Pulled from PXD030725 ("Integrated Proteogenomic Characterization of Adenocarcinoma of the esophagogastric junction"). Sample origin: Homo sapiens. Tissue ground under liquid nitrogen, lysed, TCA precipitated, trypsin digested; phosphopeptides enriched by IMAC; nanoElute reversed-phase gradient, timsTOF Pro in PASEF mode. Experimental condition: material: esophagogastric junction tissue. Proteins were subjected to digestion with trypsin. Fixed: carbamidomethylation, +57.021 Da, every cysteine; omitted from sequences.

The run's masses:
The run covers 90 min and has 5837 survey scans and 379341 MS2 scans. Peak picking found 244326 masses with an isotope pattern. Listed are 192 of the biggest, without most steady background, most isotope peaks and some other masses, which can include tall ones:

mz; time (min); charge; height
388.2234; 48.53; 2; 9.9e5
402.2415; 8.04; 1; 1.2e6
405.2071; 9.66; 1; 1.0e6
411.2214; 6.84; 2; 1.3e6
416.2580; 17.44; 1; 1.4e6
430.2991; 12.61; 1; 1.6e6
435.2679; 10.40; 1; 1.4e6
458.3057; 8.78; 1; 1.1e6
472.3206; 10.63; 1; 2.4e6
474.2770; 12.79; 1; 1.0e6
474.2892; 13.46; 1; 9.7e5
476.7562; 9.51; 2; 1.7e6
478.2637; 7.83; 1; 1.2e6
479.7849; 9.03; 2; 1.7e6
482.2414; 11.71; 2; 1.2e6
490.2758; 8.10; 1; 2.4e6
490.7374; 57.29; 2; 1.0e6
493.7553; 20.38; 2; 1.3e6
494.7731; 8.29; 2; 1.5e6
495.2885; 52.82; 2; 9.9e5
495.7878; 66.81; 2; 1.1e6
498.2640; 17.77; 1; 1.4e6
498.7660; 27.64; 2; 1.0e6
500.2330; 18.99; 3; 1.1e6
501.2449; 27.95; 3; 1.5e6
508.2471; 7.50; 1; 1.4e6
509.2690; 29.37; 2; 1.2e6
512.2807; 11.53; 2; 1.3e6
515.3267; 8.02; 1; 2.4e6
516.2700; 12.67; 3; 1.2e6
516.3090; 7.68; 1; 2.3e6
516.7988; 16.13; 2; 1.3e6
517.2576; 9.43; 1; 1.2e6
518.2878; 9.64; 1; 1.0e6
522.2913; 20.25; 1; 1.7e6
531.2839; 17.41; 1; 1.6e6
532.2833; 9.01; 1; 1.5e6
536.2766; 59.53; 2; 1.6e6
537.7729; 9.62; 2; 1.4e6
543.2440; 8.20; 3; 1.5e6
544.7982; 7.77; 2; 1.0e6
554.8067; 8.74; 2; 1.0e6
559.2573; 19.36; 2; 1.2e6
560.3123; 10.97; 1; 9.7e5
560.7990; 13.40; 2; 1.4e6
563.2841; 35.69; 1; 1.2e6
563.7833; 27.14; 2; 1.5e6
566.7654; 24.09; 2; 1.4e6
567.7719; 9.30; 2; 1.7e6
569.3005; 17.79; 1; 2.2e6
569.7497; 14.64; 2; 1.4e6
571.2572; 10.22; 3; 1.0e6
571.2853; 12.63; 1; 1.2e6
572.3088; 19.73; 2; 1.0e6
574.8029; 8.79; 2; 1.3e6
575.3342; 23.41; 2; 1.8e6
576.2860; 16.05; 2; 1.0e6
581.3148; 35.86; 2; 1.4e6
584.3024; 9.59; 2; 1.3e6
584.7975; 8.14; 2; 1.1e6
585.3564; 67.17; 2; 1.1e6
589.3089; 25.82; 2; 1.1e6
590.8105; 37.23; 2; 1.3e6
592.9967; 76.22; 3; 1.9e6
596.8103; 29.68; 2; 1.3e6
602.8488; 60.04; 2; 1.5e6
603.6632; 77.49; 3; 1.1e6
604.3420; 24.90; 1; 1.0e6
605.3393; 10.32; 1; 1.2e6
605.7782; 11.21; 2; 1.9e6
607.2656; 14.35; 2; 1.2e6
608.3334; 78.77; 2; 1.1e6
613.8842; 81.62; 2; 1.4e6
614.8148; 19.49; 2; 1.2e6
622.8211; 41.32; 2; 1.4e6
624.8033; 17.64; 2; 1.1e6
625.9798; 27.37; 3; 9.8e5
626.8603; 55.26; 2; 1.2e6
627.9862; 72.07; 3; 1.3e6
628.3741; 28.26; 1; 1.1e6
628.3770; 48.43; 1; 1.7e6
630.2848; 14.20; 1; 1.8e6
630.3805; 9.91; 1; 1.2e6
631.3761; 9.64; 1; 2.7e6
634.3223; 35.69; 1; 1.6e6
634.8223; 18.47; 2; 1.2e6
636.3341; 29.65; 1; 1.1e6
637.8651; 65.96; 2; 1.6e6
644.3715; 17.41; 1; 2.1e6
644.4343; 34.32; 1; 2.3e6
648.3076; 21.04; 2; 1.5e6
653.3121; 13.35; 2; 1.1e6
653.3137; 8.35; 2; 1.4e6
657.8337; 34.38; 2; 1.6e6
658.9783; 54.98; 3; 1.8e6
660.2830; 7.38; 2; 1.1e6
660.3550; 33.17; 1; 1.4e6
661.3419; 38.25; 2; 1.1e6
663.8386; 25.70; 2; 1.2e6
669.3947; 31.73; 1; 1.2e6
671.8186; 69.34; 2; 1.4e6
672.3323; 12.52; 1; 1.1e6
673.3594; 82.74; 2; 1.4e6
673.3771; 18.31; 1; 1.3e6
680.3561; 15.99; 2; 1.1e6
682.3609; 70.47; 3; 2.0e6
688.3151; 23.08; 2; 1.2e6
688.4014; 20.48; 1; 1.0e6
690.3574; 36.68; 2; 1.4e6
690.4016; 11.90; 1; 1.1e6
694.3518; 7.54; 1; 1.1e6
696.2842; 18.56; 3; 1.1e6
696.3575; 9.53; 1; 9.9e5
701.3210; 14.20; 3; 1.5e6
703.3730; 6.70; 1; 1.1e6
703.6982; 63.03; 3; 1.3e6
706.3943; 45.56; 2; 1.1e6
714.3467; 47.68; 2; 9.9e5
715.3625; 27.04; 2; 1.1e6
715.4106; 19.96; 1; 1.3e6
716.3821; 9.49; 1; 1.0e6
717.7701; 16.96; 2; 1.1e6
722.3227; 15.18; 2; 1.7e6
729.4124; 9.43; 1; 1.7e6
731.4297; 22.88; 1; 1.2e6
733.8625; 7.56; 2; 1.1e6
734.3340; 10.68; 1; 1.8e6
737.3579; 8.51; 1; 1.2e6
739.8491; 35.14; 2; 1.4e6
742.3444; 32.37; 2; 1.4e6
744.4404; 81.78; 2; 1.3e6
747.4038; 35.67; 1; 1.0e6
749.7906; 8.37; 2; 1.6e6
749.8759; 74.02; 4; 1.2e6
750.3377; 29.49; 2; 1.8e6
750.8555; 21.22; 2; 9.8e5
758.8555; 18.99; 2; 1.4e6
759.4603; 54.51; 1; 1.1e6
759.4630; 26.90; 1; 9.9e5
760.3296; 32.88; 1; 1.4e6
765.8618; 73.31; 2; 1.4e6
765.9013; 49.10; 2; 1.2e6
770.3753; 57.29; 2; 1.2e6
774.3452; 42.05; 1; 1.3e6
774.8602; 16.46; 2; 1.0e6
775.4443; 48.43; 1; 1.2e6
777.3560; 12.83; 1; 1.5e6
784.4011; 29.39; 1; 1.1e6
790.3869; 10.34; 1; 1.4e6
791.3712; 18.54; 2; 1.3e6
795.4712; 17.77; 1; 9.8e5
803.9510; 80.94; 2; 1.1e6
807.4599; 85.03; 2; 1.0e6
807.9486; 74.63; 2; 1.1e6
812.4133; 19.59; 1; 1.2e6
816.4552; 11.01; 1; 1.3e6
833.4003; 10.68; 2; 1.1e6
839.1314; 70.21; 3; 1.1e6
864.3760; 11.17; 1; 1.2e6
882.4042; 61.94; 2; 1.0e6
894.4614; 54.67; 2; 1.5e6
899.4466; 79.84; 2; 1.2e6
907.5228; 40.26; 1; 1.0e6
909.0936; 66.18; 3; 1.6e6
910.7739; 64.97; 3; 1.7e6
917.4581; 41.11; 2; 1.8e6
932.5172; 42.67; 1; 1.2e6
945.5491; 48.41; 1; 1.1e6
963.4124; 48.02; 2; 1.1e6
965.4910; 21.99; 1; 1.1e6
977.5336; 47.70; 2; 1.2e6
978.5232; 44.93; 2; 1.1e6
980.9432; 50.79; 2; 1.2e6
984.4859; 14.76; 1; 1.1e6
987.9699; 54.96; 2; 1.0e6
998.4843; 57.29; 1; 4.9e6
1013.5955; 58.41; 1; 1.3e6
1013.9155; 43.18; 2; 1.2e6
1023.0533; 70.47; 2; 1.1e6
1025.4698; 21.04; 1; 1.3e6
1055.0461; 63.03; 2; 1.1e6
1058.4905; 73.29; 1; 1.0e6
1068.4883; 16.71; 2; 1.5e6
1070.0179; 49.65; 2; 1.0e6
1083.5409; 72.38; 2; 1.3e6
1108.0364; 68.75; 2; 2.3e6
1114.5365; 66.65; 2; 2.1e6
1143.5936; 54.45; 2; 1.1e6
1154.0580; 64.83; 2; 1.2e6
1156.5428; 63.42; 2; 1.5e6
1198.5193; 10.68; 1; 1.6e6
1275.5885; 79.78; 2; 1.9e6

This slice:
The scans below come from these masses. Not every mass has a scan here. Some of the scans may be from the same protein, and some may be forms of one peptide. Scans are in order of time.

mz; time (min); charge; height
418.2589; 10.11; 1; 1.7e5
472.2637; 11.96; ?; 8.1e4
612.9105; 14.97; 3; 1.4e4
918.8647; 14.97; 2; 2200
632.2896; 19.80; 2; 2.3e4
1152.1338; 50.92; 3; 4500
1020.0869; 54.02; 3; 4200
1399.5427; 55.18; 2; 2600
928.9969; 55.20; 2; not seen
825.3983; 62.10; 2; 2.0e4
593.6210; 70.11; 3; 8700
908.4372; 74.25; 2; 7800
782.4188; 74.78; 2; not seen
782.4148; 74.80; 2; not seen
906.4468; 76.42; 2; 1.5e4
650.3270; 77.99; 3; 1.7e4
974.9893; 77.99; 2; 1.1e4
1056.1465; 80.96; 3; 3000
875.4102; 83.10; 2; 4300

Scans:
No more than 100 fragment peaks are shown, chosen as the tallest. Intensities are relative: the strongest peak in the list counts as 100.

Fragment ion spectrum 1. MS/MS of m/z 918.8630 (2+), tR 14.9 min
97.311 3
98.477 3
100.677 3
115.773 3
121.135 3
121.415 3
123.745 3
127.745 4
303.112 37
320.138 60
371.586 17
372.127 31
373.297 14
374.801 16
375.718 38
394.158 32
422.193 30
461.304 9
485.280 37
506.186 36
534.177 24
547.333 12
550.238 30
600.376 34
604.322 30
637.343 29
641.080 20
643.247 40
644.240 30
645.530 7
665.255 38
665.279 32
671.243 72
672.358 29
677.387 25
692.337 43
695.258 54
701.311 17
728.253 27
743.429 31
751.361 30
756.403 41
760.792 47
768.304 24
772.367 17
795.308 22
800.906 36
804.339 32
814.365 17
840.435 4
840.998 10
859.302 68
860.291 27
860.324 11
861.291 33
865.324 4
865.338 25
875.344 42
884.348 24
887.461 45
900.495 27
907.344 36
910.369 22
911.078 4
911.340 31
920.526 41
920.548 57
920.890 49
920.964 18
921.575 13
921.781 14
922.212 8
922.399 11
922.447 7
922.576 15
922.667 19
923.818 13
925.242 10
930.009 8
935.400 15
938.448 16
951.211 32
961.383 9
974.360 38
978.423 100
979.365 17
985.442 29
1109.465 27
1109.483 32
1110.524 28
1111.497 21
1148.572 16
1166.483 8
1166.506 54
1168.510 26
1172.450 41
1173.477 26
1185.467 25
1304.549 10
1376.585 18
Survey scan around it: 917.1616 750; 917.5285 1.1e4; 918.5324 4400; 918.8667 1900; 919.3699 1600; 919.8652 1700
Hits:
  ACACAHGMLAEDGASCR 99%
Peaks accounted for: 303.11 (b(3)); 534.18 (b(5)); 550.24 (y(5)); 644.24 (b(12)++); 665.26 (y(6)); 671.24 (b(6)); 728.25 (b(7)); 859.30 (b(8)); 865.34 (y(8)); 961.38 (y(9)-NH3); 978.42 (y(9)); 1109.47 (y(10)); 1166.48 (y(11)); 1172.45 (b(11))

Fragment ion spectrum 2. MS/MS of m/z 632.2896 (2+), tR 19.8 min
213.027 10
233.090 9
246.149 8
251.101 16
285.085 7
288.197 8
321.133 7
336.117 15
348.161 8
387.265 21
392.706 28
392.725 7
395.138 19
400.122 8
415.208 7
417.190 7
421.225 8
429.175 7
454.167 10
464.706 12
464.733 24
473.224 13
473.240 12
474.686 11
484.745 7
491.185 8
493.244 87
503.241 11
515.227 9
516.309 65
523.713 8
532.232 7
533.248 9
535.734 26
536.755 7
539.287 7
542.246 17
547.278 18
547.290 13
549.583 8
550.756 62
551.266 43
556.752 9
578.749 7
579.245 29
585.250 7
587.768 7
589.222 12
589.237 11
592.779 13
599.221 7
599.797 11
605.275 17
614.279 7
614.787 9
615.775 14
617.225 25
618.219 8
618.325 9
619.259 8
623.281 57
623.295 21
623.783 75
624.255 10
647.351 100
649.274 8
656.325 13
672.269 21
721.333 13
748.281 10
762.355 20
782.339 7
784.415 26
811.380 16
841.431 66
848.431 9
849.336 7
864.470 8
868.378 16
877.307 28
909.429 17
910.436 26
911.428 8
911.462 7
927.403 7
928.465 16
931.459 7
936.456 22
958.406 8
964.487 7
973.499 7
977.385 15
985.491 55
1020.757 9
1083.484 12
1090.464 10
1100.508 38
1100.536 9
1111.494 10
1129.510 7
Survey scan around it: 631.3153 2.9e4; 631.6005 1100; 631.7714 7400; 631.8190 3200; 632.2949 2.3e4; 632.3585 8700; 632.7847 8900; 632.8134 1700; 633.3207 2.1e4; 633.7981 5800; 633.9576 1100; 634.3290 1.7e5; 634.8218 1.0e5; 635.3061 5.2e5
Hits:
  YDGSGHMEVLR 99%
Peaks accounted for: 251.10 (a(2)); 288.20 (y(2)); 336.12 (b(3)); 387.27 (y(3)); 392.71 (y(6)++); 421.23 (y(7)++); 464.73 (y(8)++); 473.24 (int(MEVL)); 493.24 (y(9)++); 516.31 (y(4)); 542.25 (y(10)-NH3++); 550.76 (y(10)++); 599.22 (b(6)-H2O); 617.23 (b(6)); 623.28 (parent-H2O++); 623.78 (parent-NH3++); 647.35 (y(5)); 748.28 (b(7)); 784.42 (y(6)); 841.43 (y(7)); 877.31 (b(8)); 910.44 (y(8)-H2O); 911.43 (y(8)-NH3); 928.47 (y(8)); 985.49 (y(9)); 1083.48 (y(10)-NH3); 1100.51 (y(10))

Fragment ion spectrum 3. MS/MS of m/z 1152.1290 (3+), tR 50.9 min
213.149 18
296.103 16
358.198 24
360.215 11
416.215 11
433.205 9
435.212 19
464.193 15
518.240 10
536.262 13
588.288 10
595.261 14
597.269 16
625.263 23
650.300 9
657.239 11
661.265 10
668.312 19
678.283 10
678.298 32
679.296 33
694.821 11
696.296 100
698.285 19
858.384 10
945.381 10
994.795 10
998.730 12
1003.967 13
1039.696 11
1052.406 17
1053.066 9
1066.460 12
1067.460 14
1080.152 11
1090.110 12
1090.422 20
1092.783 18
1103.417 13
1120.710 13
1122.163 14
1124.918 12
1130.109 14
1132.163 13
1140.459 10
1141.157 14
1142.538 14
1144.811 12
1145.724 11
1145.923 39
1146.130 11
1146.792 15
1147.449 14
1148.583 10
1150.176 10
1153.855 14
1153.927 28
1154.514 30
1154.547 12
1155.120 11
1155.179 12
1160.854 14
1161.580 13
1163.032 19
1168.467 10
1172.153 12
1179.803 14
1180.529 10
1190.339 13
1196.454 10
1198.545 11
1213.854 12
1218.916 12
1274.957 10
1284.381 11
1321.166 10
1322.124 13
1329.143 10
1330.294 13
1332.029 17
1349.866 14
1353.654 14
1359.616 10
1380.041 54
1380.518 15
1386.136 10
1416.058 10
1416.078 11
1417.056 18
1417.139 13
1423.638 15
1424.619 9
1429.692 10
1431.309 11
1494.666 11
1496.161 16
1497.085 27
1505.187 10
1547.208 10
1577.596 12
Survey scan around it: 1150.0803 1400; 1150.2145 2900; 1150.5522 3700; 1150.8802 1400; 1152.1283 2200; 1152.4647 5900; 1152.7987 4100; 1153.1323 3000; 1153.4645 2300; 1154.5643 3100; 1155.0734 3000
Hits:
  TSLCYAPSWVCDGANDCGDYSDERDCPGVK 60%
Peaks accounted for: 416.22 (y(7)++); 597.27 (a(5)); 625.26 (b(5)); 678.30 (b(6)-H2O); 696.30 (b(6)); 1066.46 (b(9)); 1067.46 (b(9) iso1); 1146.13 (parent-H2O+++); 1380.04 (y(24)++); 1497.09 (y(26)++)

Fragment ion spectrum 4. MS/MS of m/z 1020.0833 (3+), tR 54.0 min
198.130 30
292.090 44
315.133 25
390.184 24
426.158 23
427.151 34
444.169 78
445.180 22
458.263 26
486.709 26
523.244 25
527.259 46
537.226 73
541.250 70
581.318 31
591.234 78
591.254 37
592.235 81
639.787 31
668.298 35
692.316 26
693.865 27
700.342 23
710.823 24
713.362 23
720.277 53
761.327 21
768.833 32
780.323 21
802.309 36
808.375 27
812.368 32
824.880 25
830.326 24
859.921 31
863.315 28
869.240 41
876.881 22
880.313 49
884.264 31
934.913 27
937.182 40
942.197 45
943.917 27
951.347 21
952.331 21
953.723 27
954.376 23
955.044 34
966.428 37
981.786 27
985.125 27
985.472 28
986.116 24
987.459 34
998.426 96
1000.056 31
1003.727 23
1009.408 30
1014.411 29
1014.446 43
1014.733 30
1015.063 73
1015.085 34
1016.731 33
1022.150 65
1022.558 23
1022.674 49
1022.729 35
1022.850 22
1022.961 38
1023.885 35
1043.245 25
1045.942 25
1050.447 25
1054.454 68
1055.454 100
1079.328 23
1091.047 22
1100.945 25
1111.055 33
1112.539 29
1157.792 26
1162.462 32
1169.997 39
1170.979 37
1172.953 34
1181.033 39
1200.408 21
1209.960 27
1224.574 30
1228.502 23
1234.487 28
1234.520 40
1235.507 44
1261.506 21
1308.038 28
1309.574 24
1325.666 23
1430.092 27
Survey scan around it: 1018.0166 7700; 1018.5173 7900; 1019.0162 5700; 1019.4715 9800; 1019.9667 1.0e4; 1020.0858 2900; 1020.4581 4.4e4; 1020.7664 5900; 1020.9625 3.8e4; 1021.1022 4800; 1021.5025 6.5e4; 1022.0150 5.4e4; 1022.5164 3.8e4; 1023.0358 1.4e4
Hits:
  AQDEFECANGECINFSLTCDGVPHCK 90%
Peaks accounted for: 315.13 (b(3)); 426.16 (b(4)-H2O); 427.15 (b(4)-NH3); 444.17 (b(4)); 486.71 (y(8)++); 523.24 (y(4)-H2O); 537.23 (y(9)++); 541.25 (y(4)); 591.23 (b(5)); 710.82 (y(12)++); 720.28 (b(6)); 812.37 (y(7)); 880.31 (b(7)); 951.35 (b(8)); 953.72 (y(24)+++); 954.38 (y(8)-H2O); 1014.41 (parent-NH3+++); 1045.94 (y(18)-NH3++); 1054.45 (y(18)++); 1055.45 (y(9)-H2O); 1170.00 (y(20)++); 1234.52 (y(21)++); 1308.04 (y(22)++); 1430.09 (y(24)++)

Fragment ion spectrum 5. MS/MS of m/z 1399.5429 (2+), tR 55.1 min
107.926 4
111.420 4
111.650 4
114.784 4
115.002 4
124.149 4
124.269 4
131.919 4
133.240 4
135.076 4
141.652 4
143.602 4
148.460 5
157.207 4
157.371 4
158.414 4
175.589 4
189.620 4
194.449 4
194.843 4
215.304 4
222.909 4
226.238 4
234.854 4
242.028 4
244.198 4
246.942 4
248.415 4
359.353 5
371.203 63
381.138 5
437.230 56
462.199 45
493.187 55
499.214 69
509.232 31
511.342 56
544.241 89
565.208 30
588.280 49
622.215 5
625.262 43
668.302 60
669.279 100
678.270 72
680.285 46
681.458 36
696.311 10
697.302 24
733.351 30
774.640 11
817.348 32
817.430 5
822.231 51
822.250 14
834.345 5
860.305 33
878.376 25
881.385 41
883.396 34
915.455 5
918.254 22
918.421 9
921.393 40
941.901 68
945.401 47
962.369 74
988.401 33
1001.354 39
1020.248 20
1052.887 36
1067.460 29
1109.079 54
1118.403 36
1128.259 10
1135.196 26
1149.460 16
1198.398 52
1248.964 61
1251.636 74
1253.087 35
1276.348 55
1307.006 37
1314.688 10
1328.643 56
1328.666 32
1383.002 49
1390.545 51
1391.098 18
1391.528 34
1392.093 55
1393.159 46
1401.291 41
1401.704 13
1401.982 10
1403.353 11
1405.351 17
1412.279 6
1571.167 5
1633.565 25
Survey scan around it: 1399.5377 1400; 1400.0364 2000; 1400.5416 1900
Hits:
  TSLCYAPSWVCDGANDCGDYSDER 90%
Peaks accounted for: 462.20 (b(4)); 625.26 (b(5)); 668.30 (a(6)); 669.28 (y(5)); 696.31 (b(6)); 1001.35 (y(8)); 1248.96 (y(21)++); 1390.55 (parent-H2O++); 1633.57 (y(14))

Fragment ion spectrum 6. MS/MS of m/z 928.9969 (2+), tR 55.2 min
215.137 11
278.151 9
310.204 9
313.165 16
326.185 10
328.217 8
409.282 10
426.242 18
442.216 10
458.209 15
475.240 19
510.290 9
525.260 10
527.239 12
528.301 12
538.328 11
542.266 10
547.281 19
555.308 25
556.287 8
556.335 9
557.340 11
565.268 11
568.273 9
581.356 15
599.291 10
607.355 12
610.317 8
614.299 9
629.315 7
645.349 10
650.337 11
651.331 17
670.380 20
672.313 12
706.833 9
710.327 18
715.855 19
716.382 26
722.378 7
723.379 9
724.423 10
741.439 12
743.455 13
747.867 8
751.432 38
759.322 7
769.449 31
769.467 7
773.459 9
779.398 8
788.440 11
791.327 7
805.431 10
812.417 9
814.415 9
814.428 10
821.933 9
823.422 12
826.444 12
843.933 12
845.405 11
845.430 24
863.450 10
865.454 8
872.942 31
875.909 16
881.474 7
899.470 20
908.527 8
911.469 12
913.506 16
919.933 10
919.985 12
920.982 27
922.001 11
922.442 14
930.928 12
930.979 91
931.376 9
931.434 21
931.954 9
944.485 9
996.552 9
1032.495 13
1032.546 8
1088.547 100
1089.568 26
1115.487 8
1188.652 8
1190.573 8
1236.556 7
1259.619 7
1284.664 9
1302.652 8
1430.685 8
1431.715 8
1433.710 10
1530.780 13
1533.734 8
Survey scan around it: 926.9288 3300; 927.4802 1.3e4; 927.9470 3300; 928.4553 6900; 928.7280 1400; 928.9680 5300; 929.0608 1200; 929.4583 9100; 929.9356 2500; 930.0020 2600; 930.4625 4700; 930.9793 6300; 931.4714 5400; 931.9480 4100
Hits:
  ITIVENVGSVEGLAYHR 99%
Peaks accounted for: 215.14 (b(2)); 328.22 (b(3)); 409.28 (b(4)-H2O); 458.21 (y(3)-NH3); 475.24 (y(3)); 538.33 (b(5)-H2O); 556.34 (b(5)); 651.33 (y(12)++); 670.38 (b(6)); 715.86 (y(13)++); 716.38 (y(6)); 751.43 (b(7)-H2O); 769.45 (b(7)); 821.93 (y(15)++); 845.43 (y(7)); 863.45 (y(16)-H2O++); 913.51 (b(9)); 919.99 (parent-H2O++); 944.49 (y(8)); 1088.55 (y(10)); 1430.69 (y(13))

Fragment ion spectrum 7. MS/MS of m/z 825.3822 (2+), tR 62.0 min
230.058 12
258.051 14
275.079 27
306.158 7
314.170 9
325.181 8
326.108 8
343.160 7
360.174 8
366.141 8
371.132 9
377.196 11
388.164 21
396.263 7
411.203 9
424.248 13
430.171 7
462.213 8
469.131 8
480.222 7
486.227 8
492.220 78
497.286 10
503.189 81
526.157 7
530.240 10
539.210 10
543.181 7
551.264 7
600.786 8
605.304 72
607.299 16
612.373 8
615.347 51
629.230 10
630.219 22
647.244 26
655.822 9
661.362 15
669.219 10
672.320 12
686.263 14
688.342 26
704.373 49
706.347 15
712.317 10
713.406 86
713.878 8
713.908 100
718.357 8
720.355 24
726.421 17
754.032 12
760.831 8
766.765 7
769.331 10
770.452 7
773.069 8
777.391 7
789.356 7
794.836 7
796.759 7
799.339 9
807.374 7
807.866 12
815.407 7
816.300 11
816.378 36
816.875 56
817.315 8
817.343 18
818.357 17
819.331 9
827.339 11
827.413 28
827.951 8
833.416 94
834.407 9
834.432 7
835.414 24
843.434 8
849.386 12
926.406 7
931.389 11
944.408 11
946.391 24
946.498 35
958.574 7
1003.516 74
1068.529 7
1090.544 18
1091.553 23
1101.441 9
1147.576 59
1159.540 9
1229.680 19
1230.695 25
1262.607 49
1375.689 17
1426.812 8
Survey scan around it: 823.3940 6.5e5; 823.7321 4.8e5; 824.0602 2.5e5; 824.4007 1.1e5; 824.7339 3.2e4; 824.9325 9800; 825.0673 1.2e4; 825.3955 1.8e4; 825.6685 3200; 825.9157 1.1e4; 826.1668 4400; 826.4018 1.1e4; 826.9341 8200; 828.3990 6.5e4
Hits:
  CNLDGSGLEVIDAMR 99%
Peaks accounted for: 258.05 (b(2)-NH3); 275.08 (b(2)); 306.16 (y(2)); 343.16 (int(NLD)); 360.17 (a(3)); 371.13 (b(3)-NH3); 377.20 (y(3)); 388.16 (b(3)); 492.22 (y(4)); 503.19 (b(4)); 543.18 (b(5)-NH3); 605.30 (y(5)); 629.23 (b(6)-H2O); 630.22 (b(6)-NH3); 647.24 (b(6)); 686.26 (b(7)-H2O); 688.34 (y(13)++); 704.37 (y(6)); 789.36 (a(8)); 799.34 (b(8)-H2O); 815.41 (y(7)-H2O); 816.38 (parent-H2O++); 816.88 (parent-NH3++); 817.34 (b(8)); 833.42 (y(7)); 946.39 (b(9)); 946.50 (y(8)); 1003.52 (y(9)); 1090.54 (y(10)); 1091.55 (y(10) iso1); 1147.58 (y(11)); 1262.61 (y(12)); 1375.69 (y(13))

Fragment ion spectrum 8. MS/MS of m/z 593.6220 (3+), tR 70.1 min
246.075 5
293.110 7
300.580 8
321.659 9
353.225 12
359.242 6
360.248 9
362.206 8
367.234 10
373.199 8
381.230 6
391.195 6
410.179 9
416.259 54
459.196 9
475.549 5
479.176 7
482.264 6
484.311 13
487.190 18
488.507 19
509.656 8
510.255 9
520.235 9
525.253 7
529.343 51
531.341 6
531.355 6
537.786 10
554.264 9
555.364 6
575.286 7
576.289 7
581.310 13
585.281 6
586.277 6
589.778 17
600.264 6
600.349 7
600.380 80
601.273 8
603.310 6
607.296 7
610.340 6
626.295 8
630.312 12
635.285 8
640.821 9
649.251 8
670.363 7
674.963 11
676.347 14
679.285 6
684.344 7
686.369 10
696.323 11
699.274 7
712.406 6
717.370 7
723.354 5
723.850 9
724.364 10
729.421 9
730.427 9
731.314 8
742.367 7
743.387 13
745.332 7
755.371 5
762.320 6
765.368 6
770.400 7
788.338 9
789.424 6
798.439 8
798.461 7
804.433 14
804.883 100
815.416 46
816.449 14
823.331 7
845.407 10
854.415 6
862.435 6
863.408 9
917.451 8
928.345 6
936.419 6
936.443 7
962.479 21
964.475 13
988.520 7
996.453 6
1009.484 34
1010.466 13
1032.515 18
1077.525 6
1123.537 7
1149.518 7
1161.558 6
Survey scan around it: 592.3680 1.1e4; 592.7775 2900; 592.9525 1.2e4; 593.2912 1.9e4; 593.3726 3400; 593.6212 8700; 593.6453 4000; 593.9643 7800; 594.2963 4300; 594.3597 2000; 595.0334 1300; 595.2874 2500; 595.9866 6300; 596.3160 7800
Hits:
  AVYGEHIFWTDWVR 99%
Peaks accounted for: 391.20 (b(4)); 520.24 (b(5)); 575.29 (y(4)); 630.31 (y(9)++); 676.35 (y(5)); 723.35 (y(11)++); 804.88 (y(12)++); 845.41 (y(6)-NH3); 854.42 (y(13)++); 862.44 (y(6)); 917.45 (b(8)); 1009.48 (y(7))

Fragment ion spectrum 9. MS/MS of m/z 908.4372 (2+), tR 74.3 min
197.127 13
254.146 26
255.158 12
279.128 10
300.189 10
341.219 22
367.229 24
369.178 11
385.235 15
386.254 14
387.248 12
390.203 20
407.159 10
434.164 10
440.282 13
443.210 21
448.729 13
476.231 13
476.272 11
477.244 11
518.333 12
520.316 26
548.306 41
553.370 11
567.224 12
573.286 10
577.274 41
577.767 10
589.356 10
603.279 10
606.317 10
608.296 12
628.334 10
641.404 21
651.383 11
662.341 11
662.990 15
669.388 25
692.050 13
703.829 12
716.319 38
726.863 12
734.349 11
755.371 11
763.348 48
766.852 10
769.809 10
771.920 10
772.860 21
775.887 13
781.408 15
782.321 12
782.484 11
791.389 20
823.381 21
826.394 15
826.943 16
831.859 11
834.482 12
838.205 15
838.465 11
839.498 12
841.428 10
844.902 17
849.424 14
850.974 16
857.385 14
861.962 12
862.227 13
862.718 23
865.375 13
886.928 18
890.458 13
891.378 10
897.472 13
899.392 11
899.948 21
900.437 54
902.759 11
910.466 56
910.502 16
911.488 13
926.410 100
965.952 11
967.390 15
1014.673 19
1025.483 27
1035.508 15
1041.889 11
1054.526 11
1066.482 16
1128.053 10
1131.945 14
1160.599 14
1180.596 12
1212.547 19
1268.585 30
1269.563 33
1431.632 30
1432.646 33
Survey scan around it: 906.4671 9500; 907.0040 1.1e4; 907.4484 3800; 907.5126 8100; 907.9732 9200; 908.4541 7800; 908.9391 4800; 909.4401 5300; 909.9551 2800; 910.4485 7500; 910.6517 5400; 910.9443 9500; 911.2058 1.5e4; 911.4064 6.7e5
Hits:
  AVTLYGGEVYWTDWR 99%
Peaks accounted for: 254.15 (b(3)-H2O); 367.23 (b(4)-H2O); 476.23 (y(3)); 548.31 (b(5)); 577.27 (y(4)); 577.77 (y(8)++); 662.34 (b(7)); 716.32 (y(11)++); 763.35 (y(5)); 772.86 (y(12)++); 791.39 (b(8)); 823.38 (y(13)++); 890.46 (b(9)); 926.41 (y(6)); 1025.48 (y(7)); 1035.51 (b(10)-H2O); 1268.59 (y(10)); 1431.63 (y(11)); 1432.65 (y(11) iso1)

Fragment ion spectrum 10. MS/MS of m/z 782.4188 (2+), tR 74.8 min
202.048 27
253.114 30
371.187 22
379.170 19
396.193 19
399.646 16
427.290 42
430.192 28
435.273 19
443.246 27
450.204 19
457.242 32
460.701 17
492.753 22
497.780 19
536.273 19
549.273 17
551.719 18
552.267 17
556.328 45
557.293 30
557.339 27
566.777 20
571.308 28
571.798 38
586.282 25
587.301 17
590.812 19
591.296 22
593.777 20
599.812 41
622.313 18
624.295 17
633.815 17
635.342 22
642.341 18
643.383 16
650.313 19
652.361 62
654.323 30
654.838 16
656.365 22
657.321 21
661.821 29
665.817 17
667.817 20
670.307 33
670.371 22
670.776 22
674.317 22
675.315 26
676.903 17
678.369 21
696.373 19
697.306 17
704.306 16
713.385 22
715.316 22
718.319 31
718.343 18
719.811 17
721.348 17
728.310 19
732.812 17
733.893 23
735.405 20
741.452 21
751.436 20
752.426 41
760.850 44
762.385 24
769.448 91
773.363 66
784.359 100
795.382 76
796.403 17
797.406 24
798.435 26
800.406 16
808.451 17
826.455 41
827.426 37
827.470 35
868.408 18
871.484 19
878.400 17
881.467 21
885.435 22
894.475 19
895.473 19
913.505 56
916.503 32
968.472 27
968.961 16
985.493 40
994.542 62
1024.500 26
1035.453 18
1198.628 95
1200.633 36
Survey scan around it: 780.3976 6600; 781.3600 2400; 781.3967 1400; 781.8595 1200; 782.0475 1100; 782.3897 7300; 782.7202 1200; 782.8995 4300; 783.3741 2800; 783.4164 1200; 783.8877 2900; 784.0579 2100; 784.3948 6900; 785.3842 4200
Relative to scan 6, this peptide measures about 293.16 Da lighter. Shared peaks include scan 6's b(5), b(6), b(7) and b(9). Moved by the same mass: scan 6's y(7) to 552.27 (y(5) here), y(10) to 795.38 (y(8) here).
Hits:
  ITIVENVGSVEGLAY 99%
Peaks accounted for: 253.11 (y(2)); 371.19 (int(EGLA)); 427.29 (b(4)); 443.25 (int(TIVE)); 552.27 (y(5)); 556.33 (b(5)); 652.36 (b(6)-H2O); 670.37 (b(6)); 751.44 (b(7)-H2O); 752.43 (b(7)-NH3); 769.45 (b(7)); 795.38 (y(8)); 808.45 (b(8)-H2O); 826.46 (b(8)); 895.47 (b(9)-H2O); 913.51 (b(9)); 994.54 (b(10)-H2O); 1198.63 (b(12))

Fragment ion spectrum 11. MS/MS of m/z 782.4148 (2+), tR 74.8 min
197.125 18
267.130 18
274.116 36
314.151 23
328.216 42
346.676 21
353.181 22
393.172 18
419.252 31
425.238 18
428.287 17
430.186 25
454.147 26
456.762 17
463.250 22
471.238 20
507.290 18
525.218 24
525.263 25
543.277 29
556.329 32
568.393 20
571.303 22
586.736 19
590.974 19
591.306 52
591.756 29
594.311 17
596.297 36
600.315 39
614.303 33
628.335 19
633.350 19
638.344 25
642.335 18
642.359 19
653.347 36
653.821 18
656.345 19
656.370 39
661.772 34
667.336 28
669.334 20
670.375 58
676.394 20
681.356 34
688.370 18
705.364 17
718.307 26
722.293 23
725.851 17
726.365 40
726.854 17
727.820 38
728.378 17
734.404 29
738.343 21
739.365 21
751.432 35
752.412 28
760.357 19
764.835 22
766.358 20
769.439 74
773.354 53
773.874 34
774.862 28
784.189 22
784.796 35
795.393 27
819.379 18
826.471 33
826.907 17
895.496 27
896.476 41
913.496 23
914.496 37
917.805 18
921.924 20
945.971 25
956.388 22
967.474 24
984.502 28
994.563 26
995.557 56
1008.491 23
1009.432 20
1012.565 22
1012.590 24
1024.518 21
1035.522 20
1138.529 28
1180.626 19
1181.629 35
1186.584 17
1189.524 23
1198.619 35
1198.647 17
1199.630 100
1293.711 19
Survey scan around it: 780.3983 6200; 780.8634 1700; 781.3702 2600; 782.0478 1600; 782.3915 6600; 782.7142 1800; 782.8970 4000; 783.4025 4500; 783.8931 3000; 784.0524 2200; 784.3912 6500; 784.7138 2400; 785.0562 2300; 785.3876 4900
The same precursor as scan 10 and at about the same time. The peaks in common include that scan's b(5), b(6), b(7), b(8), b(9), b(12) and y(8).
Hits:
  ITIVENVGSVEGLAY 99%
Peaks accounted for: 197.13 (b(2)-H2O); 556.33 (b(5)); 653.35 (b(6)-NH3); 670.38 (b(6)); 751.43 (b(7)-H2O); 752.41 (b(7)-NH3); 769.44 (b(7)); 795.39 (y(8)); 826.47 (b(8)); 895.50 (b(9)-H2O); 896.48 (b(9)-NH3); 913.50 (b(9)); 994.56 (b(10)-H2O); 995.56 (b(10)-NH3); 1008.49 (y(10)); 1012.57 (b(10)); 1180.63 (b(12)-H2O); 1198.62 (b(12)); 1293.71 (b(13)-H2O)

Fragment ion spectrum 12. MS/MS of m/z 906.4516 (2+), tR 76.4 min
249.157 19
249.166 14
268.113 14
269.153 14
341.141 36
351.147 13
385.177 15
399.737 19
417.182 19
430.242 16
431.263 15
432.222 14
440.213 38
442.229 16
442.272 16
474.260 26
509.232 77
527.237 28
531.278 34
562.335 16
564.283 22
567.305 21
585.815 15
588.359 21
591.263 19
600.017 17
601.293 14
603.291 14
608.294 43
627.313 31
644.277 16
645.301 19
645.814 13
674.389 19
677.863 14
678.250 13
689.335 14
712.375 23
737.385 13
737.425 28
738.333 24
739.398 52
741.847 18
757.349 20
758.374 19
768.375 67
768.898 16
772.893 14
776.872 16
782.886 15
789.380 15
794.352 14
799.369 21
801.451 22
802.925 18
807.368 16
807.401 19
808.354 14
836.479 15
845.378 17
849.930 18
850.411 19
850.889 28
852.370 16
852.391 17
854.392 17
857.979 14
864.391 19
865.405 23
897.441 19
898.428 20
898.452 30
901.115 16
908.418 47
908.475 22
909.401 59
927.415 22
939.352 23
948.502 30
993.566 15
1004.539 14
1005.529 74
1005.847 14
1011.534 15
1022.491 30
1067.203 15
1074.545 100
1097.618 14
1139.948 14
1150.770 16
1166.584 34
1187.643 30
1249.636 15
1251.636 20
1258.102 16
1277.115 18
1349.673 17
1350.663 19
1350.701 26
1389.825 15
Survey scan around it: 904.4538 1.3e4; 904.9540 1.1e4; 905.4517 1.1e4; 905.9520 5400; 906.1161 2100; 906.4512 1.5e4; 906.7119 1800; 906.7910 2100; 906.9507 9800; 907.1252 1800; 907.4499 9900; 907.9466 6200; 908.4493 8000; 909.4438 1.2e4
Hits:
  IYWTDQGFDVIEVAR 99%
Peaks accounted for: 249.16 (a(2)); 474.26 (y(4)); 564.28 (b(4)); 567.31 (y(10)++); 768.38 (y(13)++); 801.45 (y(7)); 807.37 (b(6)); 864.39 (b(7)); 897.44 (parent-H2O++); 948.50 (y(8)); 1005.53 (y(9)); 1349.67 (y(12))

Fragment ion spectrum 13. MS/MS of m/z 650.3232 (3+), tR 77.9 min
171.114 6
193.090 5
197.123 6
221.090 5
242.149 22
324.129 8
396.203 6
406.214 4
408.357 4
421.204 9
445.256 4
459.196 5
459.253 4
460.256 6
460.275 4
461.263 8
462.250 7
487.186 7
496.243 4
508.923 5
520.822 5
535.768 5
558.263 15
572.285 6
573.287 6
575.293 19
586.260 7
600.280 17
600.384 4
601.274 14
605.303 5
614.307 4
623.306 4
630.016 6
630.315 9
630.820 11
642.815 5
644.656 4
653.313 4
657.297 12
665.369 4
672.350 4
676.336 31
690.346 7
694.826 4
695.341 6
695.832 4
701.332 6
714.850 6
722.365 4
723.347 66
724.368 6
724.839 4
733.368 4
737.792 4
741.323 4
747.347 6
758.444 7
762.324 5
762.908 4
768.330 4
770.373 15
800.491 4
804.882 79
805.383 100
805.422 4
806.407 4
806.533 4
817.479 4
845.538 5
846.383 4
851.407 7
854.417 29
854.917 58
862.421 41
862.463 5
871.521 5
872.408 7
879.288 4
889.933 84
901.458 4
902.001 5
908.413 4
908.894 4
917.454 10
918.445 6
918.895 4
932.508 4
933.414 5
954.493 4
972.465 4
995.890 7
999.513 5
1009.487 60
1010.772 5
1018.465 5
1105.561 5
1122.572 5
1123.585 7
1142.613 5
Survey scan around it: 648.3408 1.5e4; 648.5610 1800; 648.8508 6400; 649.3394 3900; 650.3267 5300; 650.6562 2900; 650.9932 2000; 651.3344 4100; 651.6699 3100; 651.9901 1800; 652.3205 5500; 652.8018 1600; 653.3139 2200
Relative to scan 8, the neutral mass is about 170.10 Da heavier. Shared peaks include that scan's y(4), y(5), y(6), y(7), y(9)++, y(11)++, y(12)++ and y(13)++. Shifted by that mass: scan 8's b(5) to 690.35 (b(7) here).
Hits:
  GLAVYGEHIFWTDWVR 99%
Peaks accounted for: 171.11 (b(2)); 221.09 (int(YG)); 242.15 (b(3)); 324.13 (int(GEH)); 496.24 (y(7)-H2O++); 558.26 (y(4)-NH3); 575.29 (y(4)); 630.32 (y(9)++); 630.82 (y(9)++ iso1); 644.66 (parent-NH3+++); 676.34 (y(5)); 690.35 (b(7)); 723.35 (y(11)++); 804.88 (y(12)++); 805.38 (y(12)++ iso1); 854.42 (y(13)++); 854.92 (y(13)++ iso1); 862.42 (y(6)); 889.93 (y(14)++); 1009.49 (y(7)); 1105.56 (y(8)-NH3); 1122.57 (y(8)); 1123.59 (y(8) iso1)

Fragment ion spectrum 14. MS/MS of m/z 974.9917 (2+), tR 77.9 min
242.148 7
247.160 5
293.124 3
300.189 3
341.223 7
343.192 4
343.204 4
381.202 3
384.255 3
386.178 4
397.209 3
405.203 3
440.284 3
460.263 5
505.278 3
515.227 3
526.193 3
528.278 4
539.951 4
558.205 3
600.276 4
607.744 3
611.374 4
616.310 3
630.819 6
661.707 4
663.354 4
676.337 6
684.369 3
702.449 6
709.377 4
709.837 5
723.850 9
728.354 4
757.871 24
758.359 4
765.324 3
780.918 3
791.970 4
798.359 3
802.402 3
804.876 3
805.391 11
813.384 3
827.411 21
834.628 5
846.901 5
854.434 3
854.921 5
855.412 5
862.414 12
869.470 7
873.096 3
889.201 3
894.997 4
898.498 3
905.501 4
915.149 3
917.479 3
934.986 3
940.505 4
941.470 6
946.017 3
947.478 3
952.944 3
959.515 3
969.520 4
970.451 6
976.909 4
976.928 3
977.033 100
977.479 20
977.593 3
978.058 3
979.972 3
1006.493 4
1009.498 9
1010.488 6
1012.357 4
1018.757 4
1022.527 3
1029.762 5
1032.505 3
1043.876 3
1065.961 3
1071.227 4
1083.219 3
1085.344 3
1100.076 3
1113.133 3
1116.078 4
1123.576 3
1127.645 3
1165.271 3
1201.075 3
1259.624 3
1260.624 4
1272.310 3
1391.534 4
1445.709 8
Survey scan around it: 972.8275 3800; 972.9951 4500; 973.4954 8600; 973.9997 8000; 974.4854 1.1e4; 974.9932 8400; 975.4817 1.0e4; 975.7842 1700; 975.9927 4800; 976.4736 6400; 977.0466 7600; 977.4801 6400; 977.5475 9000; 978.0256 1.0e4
The same neutral mass as scan 13, in a different charge state and at about the same time. Shared peaks include scan 13's b(3), y(5), y(6), y(7), y(12)++ and y(13)++.
Hits:
  GLAVYGEHIFWTDWVR 99%
Peaks accounted for: 242.15 (b(3)); 341.22 (b(4)); 405.20 (b(8)-H2O++); 460.26 (y(3)); 676.34 (y(5)); 804.88 (y(12)++); 827.41 (b(8)); 854.43 (y(13)++); 862.41 (y(6)); 940.51 (b(9)); 1009.50 (y(7)); 1259.62 (y(9)); 1260.62 (y(9) iso1); 1445.71 (y(11))

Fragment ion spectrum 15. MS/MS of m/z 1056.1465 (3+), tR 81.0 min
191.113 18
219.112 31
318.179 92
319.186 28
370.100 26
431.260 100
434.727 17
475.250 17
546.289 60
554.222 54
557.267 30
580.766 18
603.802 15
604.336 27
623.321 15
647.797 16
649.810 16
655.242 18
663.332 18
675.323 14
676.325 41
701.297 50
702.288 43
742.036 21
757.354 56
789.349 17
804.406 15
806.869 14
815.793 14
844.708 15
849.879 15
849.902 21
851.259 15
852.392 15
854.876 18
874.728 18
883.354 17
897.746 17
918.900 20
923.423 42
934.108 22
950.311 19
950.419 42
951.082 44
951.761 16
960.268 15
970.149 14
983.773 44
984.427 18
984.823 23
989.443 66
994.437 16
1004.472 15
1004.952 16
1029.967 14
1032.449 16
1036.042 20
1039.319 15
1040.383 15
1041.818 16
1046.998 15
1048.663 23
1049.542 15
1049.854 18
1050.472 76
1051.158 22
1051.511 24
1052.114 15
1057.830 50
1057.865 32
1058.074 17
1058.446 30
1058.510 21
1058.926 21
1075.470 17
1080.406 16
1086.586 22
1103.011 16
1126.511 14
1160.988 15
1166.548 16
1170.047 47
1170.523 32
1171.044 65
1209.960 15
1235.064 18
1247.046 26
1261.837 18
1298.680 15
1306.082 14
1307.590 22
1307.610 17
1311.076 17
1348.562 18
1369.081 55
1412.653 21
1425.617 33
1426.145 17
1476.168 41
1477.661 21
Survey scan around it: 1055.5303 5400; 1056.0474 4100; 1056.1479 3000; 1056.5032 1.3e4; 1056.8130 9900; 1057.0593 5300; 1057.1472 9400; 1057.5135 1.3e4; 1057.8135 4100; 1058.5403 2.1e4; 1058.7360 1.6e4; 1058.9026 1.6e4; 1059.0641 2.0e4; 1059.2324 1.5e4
Hits:
  AFVLDECQNLMFWTNWNEQHPSIMR 90%
Peaks accounted for: 219.11 (b(2)); 318.18 (b(3)); 431.26 (b(4)); 434.73 (y(7)++); 546.29 (b(5)); 675.32 (b(6)); 849.90 (y(13)++); 923.42 (y(14)++); 950.42 (y(22)+++); 1050.47 (parent-NH3+++); 1166.55 (y(18)++); 1311.08 (y(20)++)

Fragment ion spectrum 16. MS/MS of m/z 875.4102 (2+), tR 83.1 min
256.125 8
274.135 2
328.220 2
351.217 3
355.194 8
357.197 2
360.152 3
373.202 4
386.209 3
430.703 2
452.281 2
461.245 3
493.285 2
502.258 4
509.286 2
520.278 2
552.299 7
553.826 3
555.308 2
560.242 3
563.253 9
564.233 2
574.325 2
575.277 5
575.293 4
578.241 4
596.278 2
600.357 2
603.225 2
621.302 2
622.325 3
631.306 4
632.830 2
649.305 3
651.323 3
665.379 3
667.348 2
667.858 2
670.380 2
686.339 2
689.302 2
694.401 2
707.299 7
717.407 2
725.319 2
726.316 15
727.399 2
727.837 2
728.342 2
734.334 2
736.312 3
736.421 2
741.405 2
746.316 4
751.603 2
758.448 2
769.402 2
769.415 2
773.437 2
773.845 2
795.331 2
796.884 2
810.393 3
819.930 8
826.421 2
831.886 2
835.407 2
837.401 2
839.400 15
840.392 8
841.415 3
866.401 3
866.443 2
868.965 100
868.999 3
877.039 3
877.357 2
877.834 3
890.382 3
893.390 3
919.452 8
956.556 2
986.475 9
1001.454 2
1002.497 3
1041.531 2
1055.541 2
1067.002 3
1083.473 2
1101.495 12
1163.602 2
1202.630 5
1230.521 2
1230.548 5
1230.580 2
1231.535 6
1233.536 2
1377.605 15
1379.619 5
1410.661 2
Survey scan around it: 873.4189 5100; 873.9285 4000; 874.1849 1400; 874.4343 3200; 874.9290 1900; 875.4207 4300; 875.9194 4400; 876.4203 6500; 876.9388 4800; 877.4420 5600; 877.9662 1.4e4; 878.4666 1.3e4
Hits:
  SVSVFEDFIYWSDR 99%
Peaks accounted for: 256.13 (b(3)-H2O); 274.14 (b(3)); 355.19 (b(4)-H2O); 360.15 (y(3)-NH3); 373.20 (b(4)); 502.26 (b(5)-H2O); 520.28 (b(5)); 563.25 (y(4)); 631.31 (b(6)-H2O); 649.31 (b(6)); 689.30 (y(10)++); 726.32 (y(5)); 773.85 (y(12)-NH3++); 831.89 (y(13)++); 839.40 (y(6)); 866.40 (parent-H2O++); 893.39 (b(8)-H2O); 986.48 (y(7)); 1083.47 (y(8)-H2O); 1101.50 (y(8)); 1230.55 (y(9)); 1377.61 (y(10))

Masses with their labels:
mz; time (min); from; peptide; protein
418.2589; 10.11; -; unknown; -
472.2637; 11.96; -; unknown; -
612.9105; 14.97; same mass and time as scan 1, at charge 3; ACACAHGMLAEDGASCR; LRP1
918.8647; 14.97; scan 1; ACACAHGMLAEDGASCR; LRP1
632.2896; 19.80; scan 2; YDGSGHMEVLR; LRP1
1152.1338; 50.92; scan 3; TSLCYAPSWVCDGANDCGDYSDERDCPGVK (uncertain); LRP1, if the peptide is right
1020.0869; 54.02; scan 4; AQDEFECANGECINFSLTCDGVPHCK; LRP1
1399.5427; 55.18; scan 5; TSLCYAPSWVCDGANDCGDYSDER; LRP1
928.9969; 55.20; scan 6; ITIVENVGSVEGLAYHR; LRP1
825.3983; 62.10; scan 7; CNLDGSGLEVIDAMR; LRP1
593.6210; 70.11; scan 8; AVYGEHIFWTDWVR; LRP1
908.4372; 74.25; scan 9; AVTLYGGEVYWTDWR; LRP1
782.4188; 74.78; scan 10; ITIVENVGSVEGLAY; LRP1
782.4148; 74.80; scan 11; ITIVENVGSVEGLAY; LRP1
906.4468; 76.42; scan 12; IYWTDQGFDVIEVAR; LRP1
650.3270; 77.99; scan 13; GLAVYGEHIFWTDWVR; LRP1
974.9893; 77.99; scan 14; GLAVYGEHIFWTDWVR; LRP1
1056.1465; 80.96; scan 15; AFVLDECQNLMFWTNWNEQHPSIMR; LRP1
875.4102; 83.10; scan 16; SVSVFEDFIYWSDR; LRP1

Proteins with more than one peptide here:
- Scans 1, 2, 4, 5, 6, 7, 8, 9, 10, 11, 12, 13, 14, 15 and 16: 13 peptides of Prolow-density lipoprotein receptor-related protein 1 (LRP1, Q07954). These scans cover residues 1463-1473, 1483-1497, 1769-1783, 1979-1993, 2100-2113, 2179-2195, 2276-2292, 2336-2360, 2424-2439, 2526-2551 and 2663-2686 of its 4544 residues. Scan 3 may belong here too.